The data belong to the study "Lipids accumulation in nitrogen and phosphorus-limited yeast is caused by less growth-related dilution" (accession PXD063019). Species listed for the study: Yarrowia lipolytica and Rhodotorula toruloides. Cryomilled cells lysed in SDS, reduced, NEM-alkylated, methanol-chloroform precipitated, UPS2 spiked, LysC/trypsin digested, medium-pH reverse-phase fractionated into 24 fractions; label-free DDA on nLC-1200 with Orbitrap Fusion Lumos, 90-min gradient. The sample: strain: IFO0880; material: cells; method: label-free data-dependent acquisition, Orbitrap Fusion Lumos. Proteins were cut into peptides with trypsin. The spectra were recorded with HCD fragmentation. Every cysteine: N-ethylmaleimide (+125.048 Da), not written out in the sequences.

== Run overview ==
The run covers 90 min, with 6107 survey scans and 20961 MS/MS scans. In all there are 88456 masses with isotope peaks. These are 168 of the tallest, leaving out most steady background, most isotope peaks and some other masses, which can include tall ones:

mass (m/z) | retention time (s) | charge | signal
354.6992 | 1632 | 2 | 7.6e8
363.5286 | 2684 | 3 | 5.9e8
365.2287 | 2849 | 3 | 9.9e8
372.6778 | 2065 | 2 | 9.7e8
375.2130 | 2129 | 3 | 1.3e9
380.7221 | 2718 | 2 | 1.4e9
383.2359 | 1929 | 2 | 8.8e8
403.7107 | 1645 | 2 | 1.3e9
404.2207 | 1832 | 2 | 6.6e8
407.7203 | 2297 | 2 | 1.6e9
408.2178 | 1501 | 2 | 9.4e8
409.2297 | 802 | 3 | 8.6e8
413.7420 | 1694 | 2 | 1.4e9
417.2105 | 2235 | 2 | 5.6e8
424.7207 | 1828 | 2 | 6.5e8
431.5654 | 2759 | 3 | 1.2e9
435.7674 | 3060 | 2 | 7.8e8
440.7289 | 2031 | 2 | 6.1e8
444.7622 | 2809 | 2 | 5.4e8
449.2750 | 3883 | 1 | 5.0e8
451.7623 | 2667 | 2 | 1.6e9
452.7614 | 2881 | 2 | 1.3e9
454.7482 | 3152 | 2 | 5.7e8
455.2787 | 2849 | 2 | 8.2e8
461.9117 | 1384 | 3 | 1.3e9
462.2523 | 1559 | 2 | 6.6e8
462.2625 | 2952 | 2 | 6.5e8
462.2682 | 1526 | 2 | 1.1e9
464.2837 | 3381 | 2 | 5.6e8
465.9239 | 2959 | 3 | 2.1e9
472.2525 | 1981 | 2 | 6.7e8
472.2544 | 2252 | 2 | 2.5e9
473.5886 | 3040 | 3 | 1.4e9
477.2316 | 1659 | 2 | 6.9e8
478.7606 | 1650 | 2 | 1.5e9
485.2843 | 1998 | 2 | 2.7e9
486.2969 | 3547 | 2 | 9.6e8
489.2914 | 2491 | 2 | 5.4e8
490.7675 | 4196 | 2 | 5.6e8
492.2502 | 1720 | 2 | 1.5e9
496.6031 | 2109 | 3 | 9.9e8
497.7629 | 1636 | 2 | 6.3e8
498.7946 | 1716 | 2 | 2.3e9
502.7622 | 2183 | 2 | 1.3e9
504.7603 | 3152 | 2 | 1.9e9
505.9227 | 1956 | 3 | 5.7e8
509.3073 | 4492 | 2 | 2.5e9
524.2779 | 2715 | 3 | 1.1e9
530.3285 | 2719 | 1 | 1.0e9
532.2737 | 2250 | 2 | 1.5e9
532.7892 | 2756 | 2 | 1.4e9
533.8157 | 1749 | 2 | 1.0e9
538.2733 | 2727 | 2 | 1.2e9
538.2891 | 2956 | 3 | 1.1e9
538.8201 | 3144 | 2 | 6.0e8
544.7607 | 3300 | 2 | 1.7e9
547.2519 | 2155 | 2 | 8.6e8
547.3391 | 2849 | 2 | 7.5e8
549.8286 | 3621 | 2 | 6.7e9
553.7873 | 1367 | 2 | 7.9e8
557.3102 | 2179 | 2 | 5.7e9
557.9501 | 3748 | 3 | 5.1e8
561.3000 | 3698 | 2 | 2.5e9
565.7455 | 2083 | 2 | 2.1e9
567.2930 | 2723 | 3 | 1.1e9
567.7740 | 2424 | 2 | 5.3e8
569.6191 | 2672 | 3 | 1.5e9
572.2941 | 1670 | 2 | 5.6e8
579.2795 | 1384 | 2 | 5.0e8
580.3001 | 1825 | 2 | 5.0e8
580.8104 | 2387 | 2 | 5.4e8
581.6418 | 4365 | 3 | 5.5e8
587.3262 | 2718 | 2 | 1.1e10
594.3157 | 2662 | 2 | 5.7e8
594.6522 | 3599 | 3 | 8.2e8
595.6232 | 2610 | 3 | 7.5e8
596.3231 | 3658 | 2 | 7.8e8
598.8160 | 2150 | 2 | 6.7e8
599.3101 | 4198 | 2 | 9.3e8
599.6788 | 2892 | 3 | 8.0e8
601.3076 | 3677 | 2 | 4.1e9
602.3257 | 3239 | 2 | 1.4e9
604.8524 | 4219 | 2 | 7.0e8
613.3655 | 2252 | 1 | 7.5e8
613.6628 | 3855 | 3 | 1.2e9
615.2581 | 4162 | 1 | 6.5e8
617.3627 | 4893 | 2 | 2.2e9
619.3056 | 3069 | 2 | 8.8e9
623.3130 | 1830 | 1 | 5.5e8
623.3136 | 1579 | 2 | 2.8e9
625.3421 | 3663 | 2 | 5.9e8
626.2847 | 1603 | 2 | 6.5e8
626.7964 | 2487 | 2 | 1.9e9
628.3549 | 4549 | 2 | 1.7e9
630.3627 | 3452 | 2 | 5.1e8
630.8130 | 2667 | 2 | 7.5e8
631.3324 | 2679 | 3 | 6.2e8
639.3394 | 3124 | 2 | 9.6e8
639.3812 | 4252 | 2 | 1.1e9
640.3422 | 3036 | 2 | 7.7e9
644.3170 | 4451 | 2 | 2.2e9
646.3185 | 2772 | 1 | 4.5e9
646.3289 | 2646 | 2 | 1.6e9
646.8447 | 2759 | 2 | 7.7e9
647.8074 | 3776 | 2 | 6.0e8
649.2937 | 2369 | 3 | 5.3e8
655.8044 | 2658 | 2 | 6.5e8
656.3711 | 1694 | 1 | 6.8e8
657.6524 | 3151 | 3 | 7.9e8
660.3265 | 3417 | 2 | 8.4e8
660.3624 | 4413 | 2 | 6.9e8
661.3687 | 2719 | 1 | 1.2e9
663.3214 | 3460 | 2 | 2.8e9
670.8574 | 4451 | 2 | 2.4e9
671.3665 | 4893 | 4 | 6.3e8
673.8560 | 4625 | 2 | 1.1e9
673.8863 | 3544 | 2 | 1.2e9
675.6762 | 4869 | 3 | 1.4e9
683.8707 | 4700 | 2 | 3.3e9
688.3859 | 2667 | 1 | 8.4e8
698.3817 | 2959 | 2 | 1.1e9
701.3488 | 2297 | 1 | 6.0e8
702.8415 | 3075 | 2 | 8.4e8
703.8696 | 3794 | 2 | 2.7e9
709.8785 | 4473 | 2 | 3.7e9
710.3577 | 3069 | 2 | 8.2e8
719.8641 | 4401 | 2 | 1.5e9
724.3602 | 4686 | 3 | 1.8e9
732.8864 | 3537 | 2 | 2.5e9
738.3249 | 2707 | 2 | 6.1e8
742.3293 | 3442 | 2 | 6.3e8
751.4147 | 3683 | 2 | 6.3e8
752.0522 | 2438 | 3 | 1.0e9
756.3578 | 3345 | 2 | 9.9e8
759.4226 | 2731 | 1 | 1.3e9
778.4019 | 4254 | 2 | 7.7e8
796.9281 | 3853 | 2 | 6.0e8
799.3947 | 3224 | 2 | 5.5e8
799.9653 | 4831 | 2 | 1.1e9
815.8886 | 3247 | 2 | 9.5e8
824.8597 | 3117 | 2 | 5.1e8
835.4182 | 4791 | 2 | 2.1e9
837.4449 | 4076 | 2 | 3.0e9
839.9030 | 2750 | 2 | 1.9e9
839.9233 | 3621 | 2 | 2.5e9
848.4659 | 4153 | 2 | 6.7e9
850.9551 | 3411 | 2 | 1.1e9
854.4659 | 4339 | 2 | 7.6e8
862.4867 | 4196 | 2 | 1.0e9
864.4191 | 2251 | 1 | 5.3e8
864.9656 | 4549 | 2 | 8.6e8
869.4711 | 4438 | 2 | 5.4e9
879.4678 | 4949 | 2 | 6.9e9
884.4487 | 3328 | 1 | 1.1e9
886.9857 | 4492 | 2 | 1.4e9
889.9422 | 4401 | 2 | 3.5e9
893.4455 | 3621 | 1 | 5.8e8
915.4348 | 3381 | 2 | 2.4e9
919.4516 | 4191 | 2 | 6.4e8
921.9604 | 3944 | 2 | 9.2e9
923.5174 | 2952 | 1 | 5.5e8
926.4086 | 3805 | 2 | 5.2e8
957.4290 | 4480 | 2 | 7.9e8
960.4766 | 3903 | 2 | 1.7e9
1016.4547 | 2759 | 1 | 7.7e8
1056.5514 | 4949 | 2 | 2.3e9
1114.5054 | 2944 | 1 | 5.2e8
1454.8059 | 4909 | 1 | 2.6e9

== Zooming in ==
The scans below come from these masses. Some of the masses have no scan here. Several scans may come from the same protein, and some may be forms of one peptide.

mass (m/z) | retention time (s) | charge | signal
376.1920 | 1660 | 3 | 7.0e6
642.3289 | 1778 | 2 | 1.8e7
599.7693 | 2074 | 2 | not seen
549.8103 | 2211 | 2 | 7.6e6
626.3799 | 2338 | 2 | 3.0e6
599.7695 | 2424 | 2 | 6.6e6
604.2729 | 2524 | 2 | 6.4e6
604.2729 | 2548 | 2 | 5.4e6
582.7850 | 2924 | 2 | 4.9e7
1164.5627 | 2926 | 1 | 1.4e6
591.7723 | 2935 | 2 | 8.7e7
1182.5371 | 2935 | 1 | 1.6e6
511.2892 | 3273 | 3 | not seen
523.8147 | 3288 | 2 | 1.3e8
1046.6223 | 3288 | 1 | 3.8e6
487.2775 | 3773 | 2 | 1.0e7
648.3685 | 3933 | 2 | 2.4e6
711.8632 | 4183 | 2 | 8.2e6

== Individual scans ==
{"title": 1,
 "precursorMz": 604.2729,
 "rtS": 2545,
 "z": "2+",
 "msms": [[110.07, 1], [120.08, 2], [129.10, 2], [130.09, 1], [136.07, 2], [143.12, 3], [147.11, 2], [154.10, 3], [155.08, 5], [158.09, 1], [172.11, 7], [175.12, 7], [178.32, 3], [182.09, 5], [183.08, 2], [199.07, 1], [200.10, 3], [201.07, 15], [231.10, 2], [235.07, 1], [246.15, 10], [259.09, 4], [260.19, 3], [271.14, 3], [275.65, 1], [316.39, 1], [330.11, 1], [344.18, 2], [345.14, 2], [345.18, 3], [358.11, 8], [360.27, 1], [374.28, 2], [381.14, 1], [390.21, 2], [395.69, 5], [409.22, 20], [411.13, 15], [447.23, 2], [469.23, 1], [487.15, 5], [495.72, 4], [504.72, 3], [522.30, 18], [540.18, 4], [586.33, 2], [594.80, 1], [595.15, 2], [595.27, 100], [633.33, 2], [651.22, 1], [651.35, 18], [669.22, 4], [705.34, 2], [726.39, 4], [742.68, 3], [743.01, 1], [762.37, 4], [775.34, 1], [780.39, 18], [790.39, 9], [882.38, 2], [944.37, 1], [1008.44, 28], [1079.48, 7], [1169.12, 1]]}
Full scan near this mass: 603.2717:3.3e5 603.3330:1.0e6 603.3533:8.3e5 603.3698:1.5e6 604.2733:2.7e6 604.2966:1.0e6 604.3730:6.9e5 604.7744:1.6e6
Candidate sequences:
#1 QACEELYAR (99%)
Peak labels:
- imm Y, 136.07
- y1-NH3, 158.09
- a2, 172.11
- y1, 175.12
- b2-H2O, 182.09
- b2-NH3, 183.08
- b2, 200.10
- int. EE-CO, 231.10
- y2, 246.15
- int. EE, 259.09
- int. CE-CO, 330.11
- int. CE, 358.11
- y3, 409.22
- b3-NH3, 411.13
- int. CEE, 487.15
- y7-H2O^2, 495.72
- y7^2, 504.72
- y4, 522.30
- b4-NH3, 540.18
- p-H2O^2, 595.27
- y5-H2O, 633.33
- y5, 651.35
- b5-NH3, 669.22
- y6-H2O, 762.37
- y6, 780.39
- b7-H2O, 944.37
- y7, 1008.44
- y8, 1079.48

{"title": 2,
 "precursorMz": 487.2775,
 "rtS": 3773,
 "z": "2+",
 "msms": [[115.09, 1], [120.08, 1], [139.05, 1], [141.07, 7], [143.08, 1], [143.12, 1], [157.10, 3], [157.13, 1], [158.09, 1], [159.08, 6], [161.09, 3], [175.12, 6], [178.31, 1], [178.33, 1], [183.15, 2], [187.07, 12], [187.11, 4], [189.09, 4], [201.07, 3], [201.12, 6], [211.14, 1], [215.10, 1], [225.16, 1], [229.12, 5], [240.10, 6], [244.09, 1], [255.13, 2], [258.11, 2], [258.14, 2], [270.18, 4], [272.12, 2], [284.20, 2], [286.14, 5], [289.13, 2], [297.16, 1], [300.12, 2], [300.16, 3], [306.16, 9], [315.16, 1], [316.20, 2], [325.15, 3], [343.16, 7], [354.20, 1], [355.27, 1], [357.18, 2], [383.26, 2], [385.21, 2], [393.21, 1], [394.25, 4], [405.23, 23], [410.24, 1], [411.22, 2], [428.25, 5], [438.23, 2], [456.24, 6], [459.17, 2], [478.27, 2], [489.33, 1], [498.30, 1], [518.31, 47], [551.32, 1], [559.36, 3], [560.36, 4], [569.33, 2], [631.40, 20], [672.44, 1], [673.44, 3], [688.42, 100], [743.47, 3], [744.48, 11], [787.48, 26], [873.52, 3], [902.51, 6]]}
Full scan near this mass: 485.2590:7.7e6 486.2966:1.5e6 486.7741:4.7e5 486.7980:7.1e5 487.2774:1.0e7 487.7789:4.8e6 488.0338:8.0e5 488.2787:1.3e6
Candidate sequences:
#1 ADVGLLVMR (99%)
Peak labels:
- int. VG, 157.10
- y1-NH3, 158.09
- a2, 159.08
- y1, 175.12
- b2, 187.07
- int. DV-CO, 187.11
- int. DV, 215.10
- a3, 258.14
- int. VGL, 270.18
- int. DVG, 272.12
- int. GLL, 284.20
- b3, 286.14
- y2-NH3, 289.13
- y2, 306.16
- a4, 315.16
- y5^2, 316.20
- b4-H2O, 325.15
- b4, 343.16
- int. VGLL, 383.26
- int. DVGL, 385.21
- y7^2, 394.25
- y3, 405.23
- a5, 428.25
- b5-H2O, 438.23
- b5, 456.24
- p-H2O^2, 478.27
- y4, 518.31
- b6-H2O, 551.32
- b6, 569.33
- y5, 631.40
- y6, 688.42
- y7, 787.48
- y8, 902.51
Probable co-eluting peptide: VEALALSIR/2 at m/z 486.30, with b2 229.12, b3 300.16, y5 559.36, y6 672.44, y7 743.47

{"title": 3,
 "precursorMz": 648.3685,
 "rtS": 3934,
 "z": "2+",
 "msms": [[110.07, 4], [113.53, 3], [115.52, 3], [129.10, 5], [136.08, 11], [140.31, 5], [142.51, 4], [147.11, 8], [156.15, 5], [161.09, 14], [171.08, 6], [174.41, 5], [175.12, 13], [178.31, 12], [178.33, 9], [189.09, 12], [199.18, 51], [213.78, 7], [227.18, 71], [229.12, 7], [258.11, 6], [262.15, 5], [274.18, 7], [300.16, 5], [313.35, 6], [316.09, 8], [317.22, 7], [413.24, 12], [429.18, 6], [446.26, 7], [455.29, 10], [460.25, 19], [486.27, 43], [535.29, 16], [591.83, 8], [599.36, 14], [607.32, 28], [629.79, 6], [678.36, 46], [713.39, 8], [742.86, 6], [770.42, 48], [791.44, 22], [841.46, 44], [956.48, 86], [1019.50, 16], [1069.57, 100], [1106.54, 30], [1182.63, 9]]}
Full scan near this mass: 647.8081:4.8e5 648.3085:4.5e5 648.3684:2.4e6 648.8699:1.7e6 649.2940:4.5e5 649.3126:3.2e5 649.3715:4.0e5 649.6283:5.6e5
Candidate sequences:
#1 ILLDAGNLPVDR (99%)
Peak labels:
- y1, 175.12
- a2, 199.18
- b2, 227.18
- int. LD, 229.12
- int. LDA, 300.16
- int. LLDA, 413.24
- b4, 455.29
- y4, 486.27
- y10^2, 535.29
- y11^2, 591.83
- y5, 599.36
- y6, 713.39
- y7, 770.42
- y8, 841.46
- y9, 956.48
- y10, 1069.57

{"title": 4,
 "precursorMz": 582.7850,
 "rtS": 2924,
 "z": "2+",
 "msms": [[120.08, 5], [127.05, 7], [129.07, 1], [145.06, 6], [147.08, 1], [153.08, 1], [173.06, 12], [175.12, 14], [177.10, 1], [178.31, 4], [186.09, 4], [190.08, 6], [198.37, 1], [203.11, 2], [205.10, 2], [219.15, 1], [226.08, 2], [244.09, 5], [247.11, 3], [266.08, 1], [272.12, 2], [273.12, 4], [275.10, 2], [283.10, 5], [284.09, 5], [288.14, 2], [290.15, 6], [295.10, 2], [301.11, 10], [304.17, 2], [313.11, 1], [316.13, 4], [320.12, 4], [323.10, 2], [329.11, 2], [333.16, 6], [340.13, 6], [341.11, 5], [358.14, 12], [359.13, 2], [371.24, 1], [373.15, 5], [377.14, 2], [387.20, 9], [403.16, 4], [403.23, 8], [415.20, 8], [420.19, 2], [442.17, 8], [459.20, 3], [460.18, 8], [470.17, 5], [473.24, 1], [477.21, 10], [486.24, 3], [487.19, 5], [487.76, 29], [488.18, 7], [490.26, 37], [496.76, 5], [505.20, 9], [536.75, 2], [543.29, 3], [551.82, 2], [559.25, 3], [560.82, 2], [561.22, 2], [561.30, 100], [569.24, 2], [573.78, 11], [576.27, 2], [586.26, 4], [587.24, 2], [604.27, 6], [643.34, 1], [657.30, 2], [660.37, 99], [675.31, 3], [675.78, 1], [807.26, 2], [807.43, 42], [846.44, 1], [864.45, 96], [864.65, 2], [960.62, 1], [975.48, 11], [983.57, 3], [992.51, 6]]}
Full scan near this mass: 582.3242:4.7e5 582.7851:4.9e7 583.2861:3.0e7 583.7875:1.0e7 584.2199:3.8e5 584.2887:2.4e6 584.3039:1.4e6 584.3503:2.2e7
Candidate sequences:
#1 GDQGFVASLDR (99%)
Peak labels:
- imm F, 120.08
- a2, 145.06
- b2, 173.06
- y1, 175.12
- int. GF-CO, 177.10
- int. QG, 186.09
- int. GF, 205.10
- int. DQ, 244.09
- a3, 273.12
- b3-H2O, 283.10
- b3-NH3, 284.09
- y2, 290.15
- b3, 301.11
- int. GFV, 304.17
- int. QGF, 333.16
- b4-H2O, 340.13
- b4-NH3, 341.11
- b4, 358.14
- y3, 403.23
- a5, 477.21
- b5-H2O, 487.19
- y9-H2O^2, 487.76
- b5-NH3, 488.18
- y4, 490.26
- y9^2, 496.76
- b5, 505.20
- y5-H2O, 543.29
- y5, 561.30
- p-H2O^2, 573.78
- b6-H2O, 586.26
- b6-NH3, 587.24
- b6, 604.27
- y6-NH3, 643.34
- b7-H2O, 657.30
- y6, 660.37
- b7, 675.31
- y7, 807.43
- y8-H2O, 846.44
- y8, 864.45
- y9-NH3, 975.48
- y9, 992.51

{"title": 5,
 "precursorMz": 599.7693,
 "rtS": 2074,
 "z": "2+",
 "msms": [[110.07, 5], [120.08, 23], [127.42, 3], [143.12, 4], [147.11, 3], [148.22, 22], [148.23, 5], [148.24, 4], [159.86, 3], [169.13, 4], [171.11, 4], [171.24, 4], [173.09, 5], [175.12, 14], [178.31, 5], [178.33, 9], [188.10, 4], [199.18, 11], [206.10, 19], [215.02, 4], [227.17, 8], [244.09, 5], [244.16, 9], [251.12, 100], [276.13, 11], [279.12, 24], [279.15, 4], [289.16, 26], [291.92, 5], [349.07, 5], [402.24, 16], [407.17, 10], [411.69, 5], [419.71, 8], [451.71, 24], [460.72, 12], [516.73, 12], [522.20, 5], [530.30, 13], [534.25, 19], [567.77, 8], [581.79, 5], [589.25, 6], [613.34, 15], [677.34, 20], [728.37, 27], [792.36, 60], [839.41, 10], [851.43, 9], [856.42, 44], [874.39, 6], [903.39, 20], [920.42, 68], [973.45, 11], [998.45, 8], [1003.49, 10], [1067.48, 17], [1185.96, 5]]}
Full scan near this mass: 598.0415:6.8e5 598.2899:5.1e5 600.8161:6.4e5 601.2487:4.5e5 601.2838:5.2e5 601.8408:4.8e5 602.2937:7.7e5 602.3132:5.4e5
Candidate sequences:
#1 MFQDM[Oxidation]QLNR (99%)
Peak labels:
- imm F, 120.08
- y1, 175.12
- int. QD, 244.09
- a2, 251.12
- int. FQ, 276.13
- b2, 279.12
- y2, 289.16
- y3, 402.24
- b3, 407.17
- y7-H2O^2, 451.71
- y7^2, 460.72
- b4, 522.20
- y4, 530.30
- y8^2, 534.25
- p-CH4SO^2, 567.77
- y5-CH4SO, 613.34
- y5, 677.34
- y6-CH4SO, 728.37
- y6, 792.36
- y7-CH4SO, 856.42
- y7-NH3, 903.39
- y7, 920.42
- y8-CH4SO, 1003.49
- y8, 1067.48

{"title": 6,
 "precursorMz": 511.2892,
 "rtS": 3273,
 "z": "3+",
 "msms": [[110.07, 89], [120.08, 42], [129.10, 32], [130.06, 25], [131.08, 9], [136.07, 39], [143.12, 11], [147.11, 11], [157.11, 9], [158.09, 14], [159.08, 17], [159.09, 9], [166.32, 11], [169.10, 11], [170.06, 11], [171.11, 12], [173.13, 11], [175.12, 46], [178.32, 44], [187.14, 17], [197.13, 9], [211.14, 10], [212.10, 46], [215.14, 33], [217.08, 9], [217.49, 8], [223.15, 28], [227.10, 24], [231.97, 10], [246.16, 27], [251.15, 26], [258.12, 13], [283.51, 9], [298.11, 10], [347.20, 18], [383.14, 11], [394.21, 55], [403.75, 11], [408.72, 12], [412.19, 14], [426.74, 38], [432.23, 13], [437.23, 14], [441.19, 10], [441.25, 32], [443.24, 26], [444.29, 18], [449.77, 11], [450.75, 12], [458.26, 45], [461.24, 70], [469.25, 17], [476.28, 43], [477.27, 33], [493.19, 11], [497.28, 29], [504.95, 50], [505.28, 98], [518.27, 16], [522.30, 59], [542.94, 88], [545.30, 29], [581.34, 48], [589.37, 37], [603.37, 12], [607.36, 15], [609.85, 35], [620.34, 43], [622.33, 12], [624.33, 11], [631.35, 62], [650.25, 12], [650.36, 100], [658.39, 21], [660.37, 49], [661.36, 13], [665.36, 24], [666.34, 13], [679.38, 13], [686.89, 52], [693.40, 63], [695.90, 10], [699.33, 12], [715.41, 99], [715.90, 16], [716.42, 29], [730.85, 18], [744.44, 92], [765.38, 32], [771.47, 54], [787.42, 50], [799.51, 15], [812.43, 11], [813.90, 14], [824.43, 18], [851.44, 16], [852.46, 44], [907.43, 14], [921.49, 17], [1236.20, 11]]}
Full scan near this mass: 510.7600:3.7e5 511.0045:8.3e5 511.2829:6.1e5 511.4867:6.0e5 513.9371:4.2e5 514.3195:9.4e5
Candidate sequences:
#1 RYPTILHQFSIR with an M+1 precursor (99%)
Peak labels:
- imm H, 110.07
- imm F, 120.08
- imm Y, 136.07
- y1-H2O, 157.11
- y1-NH3, 158.09
- y1, 175.12
- y6^2, 394.21
- b7^2, 441.25
- y7^2, 450.75
- p-H2O^3, 504.95
- b8^2, 505.28
- b4, 518.27
- y4, 522.30
- b10^2, 622.33
- b5, 631.35
- y5, 650.36
- b6, 744.44
- y6, 787.42

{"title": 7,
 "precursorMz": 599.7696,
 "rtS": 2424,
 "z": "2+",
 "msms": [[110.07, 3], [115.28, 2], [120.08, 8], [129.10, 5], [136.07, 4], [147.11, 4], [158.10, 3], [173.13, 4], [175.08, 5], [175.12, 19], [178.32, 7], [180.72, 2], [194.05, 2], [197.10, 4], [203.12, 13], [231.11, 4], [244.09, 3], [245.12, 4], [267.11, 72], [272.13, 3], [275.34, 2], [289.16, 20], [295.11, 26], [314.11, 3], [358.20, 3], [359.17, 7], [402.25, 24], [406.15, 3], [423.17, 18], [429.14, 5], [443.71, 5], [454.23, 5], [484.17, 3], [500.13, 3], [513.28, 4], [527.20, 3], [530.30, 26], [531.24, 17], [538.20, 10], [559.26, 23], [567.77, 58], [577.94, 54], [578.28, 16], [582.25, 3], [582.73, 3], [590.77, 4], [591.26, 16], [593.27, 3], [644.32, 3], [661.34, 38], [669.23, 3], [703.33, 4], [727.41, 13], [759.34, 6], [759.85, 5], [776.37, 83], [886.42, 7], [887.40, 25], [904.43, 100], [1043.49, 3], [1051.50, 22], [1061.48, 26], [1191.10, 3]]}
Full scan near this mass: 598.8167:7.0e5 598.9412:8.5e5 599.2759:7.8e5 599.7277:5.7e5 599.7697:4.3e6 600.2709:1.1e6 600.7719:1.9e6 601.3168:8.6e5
Same precursor as scan 5, but 6 min later. A modification may sit on another residue here, which would move the fragments between the two sites. Shared peaks include scan 5's y1, y2, y3 and y4.
Candidate sequences:
#1 M[Oxidation]FQDMQLNR (99%)
Peak labels:
- imm F, 120.08
- y1, 175.12
- b2-CH4SO, 231.11
- int. QD, 244.09
- a2, 267.11
- y2-NH3, 272.13
- y2, 289.16
- b2, 295.11
- b3-CH4SO, 359.17
- y3, 402.25
- b3-NH3, 406.15
- b3, 423.17
- y7-H2O^2, 443.71
- y4-NH3, 513.28
- y4, 530.30
- b4, 538.20
- p-CH4SO^2, 567.77
- p-NH3^2, 591.26
- y5-NH3, 644.32
- y5, 661.34
- b5, 669.23
- y6-NH3, 759.34
- y6, 776.37
- y7-H2O, 886.42
- y7-NH3, 887.40
- y7, 904.43
- y8, 1051.50

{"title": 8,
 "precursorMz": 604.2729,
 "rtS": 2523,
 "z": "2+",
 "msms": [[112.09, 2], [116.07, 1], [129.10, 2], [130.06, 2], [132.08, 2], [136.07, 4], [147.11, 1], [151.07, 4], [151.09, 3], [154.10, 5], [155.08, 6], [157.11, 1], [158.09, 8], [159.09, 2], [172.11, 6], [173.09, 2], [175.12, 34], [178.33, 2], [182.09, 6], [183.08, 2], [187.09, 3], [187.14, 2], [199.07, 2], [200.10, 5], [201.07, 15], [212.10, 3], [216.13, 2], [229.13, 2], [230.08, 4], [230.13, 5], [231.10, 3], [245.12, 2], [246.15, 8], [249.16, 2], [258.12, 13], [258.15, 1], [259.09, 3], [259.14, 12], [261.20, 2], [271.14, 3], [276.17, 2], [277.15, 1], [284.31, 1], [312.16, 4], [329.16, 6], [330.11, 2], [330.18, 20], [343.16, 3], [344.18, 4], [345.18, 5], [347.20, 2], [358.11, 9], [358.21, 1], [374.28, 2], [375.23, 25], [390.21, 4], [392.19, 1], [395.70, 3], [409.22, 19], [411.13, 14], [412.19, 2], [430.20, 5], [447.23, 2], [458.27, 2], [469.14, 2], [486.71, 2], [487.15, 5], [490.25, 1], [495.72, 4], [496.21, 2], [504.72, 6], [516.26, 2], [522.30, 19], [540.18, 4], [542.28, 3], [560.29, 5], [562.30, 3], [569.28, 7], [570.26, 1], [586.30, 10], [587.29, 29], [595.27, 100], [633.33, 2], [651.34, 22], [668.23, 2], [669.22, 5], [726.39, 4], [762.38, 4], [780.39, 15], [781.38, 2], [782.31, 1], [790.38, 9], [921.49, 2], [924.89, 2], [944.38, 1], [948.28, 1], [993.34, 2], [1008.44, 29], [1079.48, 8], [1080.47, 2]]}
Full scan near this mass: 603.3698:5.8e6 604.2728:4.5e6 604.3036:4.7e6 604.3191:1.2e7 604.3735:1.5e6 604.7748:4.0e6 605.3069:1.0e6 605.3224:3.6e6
The same precursor as scan 1 and at about the same time. Recurring here: that scan's y2, y3, y4, y5, y6, y7, y7^2 and y8.
Candidate sequences:
#1 QACEELYAR (99%)
Peak labels:
- imm R-NH3, 112.09
- imm Y, 136.07
- y1-H2O, 157.11
- y1-NH3, 158.09
- a2, 172.11
- y1, 175.12
- b2-H2O, 182.09
- b2-NH3, 183.08
- b2, 200.10
- y2-NH3, 229.13
- int. EE-CO, 231.10
- y2, 246.15
- int. LY-CO, 249.16
- int. EE, 259.09
- int. LY, 277.15
- int. CE-CO, 330.11
- int. CE, 358.11
- y3-NH3, 392.19
- y3, 409.22
- b3-NH3, 411.13
- int. CEE-H2O, 469.14
- int. CEE, 487.15
- y7-H2O^2, 495.72
- y7-NH3^2, 496.21
- y7^2, 504.72
- y4, 522.30
- b4-NH3, 540.18
- p-H2O^2, 595.27
- y5-H2O, 633.33
- y5, 651.34
- b5-H2O, 668.23
- b5-NH3, 669.22
- y6-H2O, 762.38
- y6, 780.39
- b7-H2O, 944.38
- y7, 1008.44
- y8, 1079.48

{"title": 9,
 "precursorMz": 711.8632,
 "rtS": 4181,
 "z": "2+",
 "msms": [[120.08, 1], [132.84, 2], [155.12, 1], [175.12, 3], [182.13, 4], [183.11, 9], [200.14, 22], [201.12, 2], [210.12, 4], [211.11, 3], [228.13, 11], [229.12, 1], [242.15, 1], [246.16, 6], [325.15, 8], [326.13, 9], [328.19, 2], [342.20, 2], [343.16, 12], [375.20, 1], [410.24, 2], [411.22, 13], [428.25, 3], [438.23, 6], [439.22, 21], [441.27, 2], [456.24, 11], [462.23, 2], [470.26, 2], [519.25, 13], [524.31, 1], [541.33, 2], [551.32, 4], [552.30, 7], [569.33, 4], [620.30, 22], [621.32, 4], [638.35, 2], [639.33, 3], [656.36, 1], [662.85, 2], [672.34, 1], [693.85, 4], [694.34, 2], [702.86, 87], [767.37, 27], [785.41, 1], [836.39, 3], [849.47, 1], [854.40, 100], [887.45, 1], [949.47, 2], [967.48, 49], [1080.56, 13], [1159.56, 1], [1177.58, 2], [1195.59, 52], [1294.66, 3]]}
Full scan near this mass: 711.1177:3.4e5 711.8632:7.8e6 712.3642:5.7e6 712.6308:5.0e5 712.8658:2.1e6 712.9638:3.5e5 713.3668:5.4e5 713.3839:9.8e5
Candidate sequences:
#1 QVDLLSFTGSEAR (99%)
Peak labels:
- imm F, 120.08
- y1, 175.12
- int. LS-H2O, 183.11
- a2, 200.14
- int. LS, 201.12
- b2-H2O, 210.12
- b2-NH3, 211.11
- b2, 228.13
- int. DL, 229.12
- y2, 246.16
- b3-H2O, 325.15
- b3-NH3, 326.13
- int. VDL, 328.19
- int. DLL, 342.20
- b3, 343.16
- y3, 375.20
- a4, 428.25
- b4-H2O, 438.23
- b4-NH3, 439.22
- int. VDLL, 441.27
- b4, 456.24
- y4, 462.23
- y5, 519.25
- a5, 541.33
- b5-H2O, 551.32
- b5-NH3, 552.30
- b5, 569.33
- y6, 620.30
- b6-H2O, 638.35
- b6-NH3, 639.33
- b6, 656.36
- p-H2O^2, 702.86
- y7, 767.37
- b7-H2O, 785.41
- y8-H2O, 836.39
- y8, 854.40
- b8-NH3, 887.45
- y9-H2O, 949.47
- y9, 967.48
- y10, 1080.56
- b11-H2O, 1159.56
- b11, 1177.58
- y11, 1195.59
- y12, 1294.66

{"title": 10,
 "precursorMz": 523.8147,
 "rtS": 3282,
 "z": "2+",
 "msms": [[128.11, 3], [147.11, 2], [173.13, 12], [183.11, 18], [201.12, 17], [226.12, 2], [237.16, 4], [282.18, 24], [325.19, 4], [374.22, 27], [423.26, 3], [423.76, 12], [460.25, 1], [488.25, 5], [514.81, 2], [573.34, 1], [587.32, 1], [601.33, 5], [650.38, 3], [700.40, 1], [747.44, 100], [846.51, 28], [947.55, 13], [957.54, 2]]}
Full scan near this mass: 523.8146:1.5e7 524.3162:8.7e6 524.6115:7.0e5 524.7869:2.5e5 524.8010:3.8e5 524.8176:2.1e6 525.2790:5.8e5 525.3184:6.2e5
Candidate sequences:
#1 VTVPQVYIK (99%)
Peak labels:
- y1, 147.11
- a2, 173.13
- b2-H2O, 183.11
- b2, 201.12
- int. PQ, 226.12
- b3-H2O, 282.18
- int. VPQ, 325.19
- y6^2, 374.22
- y3, 423.26
- y7^2, 423.76
- int. PQVY, 488.25
- p-H2O^2, 514.81
- int. PQVYI, 601.33
- y5, 650.38
- y6, 747.44
- y7, 846.51
- y8, 947.55

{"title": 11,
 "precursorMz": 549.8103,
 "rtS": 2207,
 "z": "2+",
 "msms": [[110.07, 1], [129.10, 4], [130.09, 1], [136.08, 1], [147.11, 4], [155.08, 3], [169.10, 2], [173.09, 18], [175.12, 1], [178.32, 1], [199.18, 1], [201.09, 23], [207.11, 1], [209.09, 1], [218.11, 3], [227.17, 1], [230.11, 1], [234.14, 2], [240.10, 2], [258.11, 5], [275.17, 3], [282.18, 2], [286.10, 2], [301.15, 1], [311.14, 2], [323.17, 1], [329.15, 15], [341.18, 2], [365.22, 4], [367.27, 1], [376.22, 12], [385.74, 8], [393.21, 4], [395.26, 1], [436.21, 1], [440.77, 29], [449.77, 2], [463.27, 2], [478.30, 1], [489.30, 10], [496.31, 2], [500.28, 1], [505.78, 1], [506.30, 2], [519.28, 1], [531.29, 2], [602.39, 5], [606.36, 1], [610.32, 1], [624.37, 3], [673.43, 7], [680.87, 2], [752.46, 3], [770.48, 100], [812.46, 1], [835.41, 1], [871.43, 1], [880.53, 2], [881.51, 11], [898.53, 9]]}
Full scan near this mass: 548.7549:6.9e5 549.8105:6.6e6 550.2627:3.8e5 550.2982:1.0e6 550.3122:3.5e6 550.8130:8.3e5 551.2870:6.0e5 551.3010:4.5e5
Candidate sequences:
#1 AEQPALLTQK (99%)
Peak labels:
- y1-H2O, 129.10
- y1-NH3, 130.09
- y1, 147.11
- int. PA, 169.10
- a2, 173.09
- int. LL-CO, 199.18
- b2, 201.09
- int. LL, 227.17
- int. TQ, 230.11
- int. EQ-H2O, 240.10
- int. EQ, 258.11
- y2, 275.17
- int. PAL, 282.18
- a3, 301.15
- b3-H2O, 311.14
- b3, 329.15
- y3, 376.22
- y7^2, 385.74
- int. PALL, 395.26
- y8-H2O^2, 440.77
- y8^2, 449.77
- y4, 489.30
- int. PALLT, 496.31
- y9-NH3^2, 505.78
- y5, 602.39
- b6, 610.32
- int. PALLTQ, 624.37
- y6, 673.43
- y7-H2O, 752.46
- y7, 770.48
- y8-H2O, 880.53
- y8-NH3, 881.51
- y8, 898.53

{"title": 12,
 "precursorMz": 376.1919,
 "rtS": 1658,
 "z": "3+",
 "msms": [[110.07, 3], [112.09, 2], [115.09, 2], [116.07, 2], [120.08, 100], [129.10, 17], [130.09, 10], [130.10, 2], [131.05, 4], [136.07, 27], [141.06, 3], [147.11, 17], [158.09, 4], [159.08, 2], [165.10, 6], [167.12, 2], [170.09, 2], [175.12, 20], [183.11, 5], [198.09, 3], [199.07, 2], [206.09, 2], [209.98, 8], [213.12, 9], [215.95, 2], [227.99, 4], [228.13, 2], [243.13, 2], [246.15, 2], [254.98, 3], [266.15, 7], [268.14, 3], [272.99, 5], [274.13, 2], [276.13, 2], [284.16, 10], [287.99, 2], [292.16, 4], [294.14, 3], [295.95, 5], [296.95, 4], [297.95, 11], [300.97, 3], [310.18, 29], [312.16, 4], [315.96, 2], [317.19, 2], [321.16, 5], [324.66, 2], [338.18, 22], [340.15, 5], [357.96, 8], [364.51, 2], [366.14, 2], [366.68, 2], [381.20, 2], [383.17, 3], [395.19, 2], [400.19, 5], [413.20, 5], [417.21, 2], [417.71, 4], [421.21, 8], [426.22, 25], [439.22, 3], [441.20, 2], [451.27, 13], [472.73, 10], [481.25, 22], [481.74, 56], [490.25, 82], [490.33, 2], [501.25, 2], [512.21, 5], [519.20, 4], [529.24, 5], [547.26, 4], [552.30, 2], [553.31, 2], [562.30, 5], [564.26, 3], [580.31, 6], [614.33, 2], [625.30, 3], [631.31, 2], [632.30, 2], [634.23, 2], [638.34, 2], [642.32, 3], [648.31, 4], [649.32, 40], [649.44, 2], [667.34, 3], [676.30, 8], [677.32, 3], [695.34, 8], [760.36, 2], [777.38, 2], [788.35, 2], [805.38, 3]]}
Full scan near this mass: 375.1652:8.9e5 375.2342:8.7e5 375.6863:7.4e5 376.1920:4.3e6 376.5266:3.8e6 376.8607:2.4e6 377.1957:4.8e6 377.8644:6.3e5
Candidate sequences:
#1 FQRDELYR (99%)
Peak labels:
- imm R-NH3, 112.09
- imm F, 120.08
- imm Y, 136.07
- y1-NH3, 158.09
- y1, 175.12
- int. EL, 243.13
- b4^2, 274.13
- b2, 276.13
- y2-NH3, 321.16
- y2, 338.18
- b6^2, 395.19
- int. QRD, 400.19
- y6-H2O^2, 417.21
- y6-NH3^2, 417.71
- y6^2, 426.22
- y3, 451.27
- y7-H2O^2, 481.25
- y7-NH3^2, 481.74
- y7^2, 490.25
- int. QRDE, 529.24
- b4, 547.26
- y4-H2O, 562.30
- y4, 580.31
- a5, 648.31
- b5, 676.30
- y5-H2O, 677.32
- y5, 695.34

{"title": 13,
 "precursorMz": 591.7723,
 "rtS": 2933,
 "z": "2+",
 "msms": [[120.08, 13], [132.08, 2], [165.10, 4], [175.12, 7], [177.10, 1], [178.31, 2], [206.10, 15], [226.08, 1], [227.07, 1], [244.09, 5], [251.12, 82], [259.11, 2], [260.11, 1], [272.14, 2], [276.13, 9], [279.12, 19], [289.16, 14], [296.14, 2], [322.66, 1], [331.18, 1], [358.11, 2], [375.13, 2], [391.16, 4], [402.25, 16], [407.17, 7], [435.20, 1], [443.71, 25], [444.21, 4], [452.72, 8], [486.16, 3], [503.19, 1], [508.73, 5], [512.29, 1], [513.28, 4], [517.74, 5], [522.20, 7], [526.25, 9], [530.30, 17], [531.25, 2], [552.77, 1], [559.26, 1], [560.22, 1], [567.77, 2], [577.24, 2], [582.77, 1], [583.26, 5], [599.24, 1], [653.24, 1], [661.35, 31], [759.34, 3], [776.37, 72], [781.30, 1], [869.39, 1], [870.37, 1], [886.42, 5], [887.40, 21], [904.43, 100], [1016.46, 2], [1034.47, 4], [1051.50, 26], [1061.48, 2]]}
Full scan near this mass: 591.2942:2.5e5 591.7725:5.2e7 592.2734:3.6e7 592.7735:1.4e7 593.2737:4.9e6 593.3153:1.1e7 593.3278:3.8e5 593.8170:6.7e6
Against scan 5, the neutral mass is about 15.99 Da lighter. Recurring here: scan 5's b2, b3, b4, y1, y2, y3 and y4. Shifted by that mass, divided by the ion's charge: that scan's y5 to 661.35, y6 to 776.37, y7 to 904.43, y7^2 to 452.72, y8 to 1051.50.
Candidate sequences:
#1 MFQDMQLNR (99%)
Peak labels:
- imm F, 120.08
- y1, 175.12
- int. QD, 244.09
- a2, 251.12
- int. MQ, 260.11
- y2-NH3, 272.14
- int. FQ, 276.13
- b2, 279.12
- y2, 289.16
- y5-NH3^2, 322.66
- y5^2, 331.18
- int. QDM, 375.13
- int. FQD, 391.16
- y3, 402.25
- b3, 407.17
- y7-H2O^2, 443.71
- y7-NH3^2, 444.21
- y7^2, 452.72
- int. QDMQ, 503.19
- y4-H2O, 512.29
- y4-NH3, 513.28
- y8-NH3^2, 517.74
- b4, 522.20
- y8^2, 526.25
- y4, 530.30
- p-H2O^2, 582.77
- p-NH3^2, 583.26
- b5, 653.24
- y5, 661.35
- y6-NH3, 759.34
- y6, 776.37
- b6, 781.30
- y7-H2O, 886.42
- y7-NH3, 887.40
- y7, 904.43
- y8-NH3, 1034.47
- y8, 1051.50

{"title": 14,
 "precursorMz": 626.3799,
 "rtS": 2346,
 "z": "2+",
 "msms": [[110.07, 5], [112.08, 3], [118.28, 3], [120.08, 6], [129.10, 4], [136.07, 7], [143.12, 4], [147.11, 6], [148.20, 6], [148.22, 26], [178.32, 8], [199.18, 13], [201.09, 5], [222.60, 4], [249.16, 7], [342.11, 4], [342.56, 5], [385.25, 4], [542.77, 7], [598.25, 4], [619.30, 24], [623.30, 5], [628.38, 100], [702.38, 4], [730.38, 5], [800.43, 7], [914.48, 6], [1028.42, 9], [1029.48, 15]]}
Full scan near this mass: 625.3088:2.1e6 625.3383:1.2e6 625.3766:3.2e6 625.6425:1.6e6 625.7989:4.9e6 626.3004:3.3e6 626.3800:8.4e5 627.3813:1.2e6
Candidate sequences: no reliable match

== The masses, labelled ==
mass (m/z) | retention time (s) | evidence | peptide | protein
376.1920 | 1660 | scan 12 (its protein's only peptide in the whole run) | FQRDELYR | Cytoplasmic protein (A0A2T0A5G9) (rests on one peptide)
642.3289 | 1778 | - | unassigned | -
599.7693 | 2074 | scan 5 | MFQDM[Oxidation]QLNR | Cullin-1 (A0A2S9ZY05)
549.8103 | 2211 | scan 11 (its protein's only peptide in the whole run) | AEQPALLTQK | RHTO0S28e00452g1_1 (A0A061BNK2) (rests on one peptide)
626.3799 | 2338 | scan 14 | unassigned | -
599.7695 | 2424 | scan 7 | M[Oxidation]FQDMQLNR | Cullin-1 (A0A2S9ZY05)
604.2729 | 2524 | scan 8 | QACEELYAR | RHTO0S19e00892g1_1 (A0A061BFA0)
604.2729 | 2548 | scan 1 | QACEELYAR | RHTO0S19e00892g1_1 (A0A061BFA0)
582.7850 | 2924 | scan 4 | GDQGFVASLDR | Cullin-1 (A0A2S9ZY05)
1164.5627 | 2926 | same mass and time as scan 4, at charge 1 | GDQGFVASLDR | Cullin-1 (A0A2S9ZY05)
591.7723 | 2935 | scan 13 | MFQDMQLNR | Cullin-1 (A0A2S9ZY05)
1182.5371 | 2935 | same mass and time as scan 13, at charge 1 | MFQDMQLNR | Cullin-1 (A0A2S9ZY05)
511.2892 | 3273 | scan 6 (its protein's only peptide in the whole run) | RYPTILHQFSIR with an M+1 precursor | Cytoplasmic protein (A0A2T0A5G9) (rests on one peptide)
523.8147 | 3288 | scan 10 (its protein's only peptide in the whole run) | VTVPQVYIK | RHTO0S04e02674g1_1 (A0A061AWU8) (rests on one peptide)
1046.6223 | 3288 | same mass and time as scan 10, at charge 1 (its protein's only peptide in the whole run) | VTVPQVYIK | RHTO0S04e02674g1_1 (A0A061AWU8) (rests on one peptide)
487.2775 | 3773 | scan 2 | ADVGLLVMR | RHTO0S19e00892g1_1 (A0A061BFA0)
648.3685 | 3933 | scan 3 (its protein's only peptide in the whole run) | ILLDAGNLPVDR | Glycerol-3-phosphate-acyltransferase (A0A511KM71) (rests on one peptide)
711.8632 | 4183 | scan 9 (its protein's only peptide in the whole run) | QVDLLSFTGSEAR | aldehyde dehydrogenase (NAD(+)) (A0A0K3CID9) (rests on one peptide)

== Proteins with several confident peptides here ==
- Scans 1, 2 and 8: 2 peptides of RHTO0S19e00892g1_1 (RHTO0S_19e00892g, A0A061BFA0). These scans cover residues 11-19 and 32-40 of its 129 residues.
- Scans 4, 5, 7 and 13: 2 peptides of Cullin-1 (AAT19DRAFT_10797, A0A2S9ZY05). These scans cover residues 406-416 and 523-531 of its 809 residues.
- Scans 6 and 12: 2 peptides of Cytoplasmic protein (AAT19DRAFT_16011, A0A2T0A5G9). These scans cover residues 185-192 and 444-455 of its 598 residues.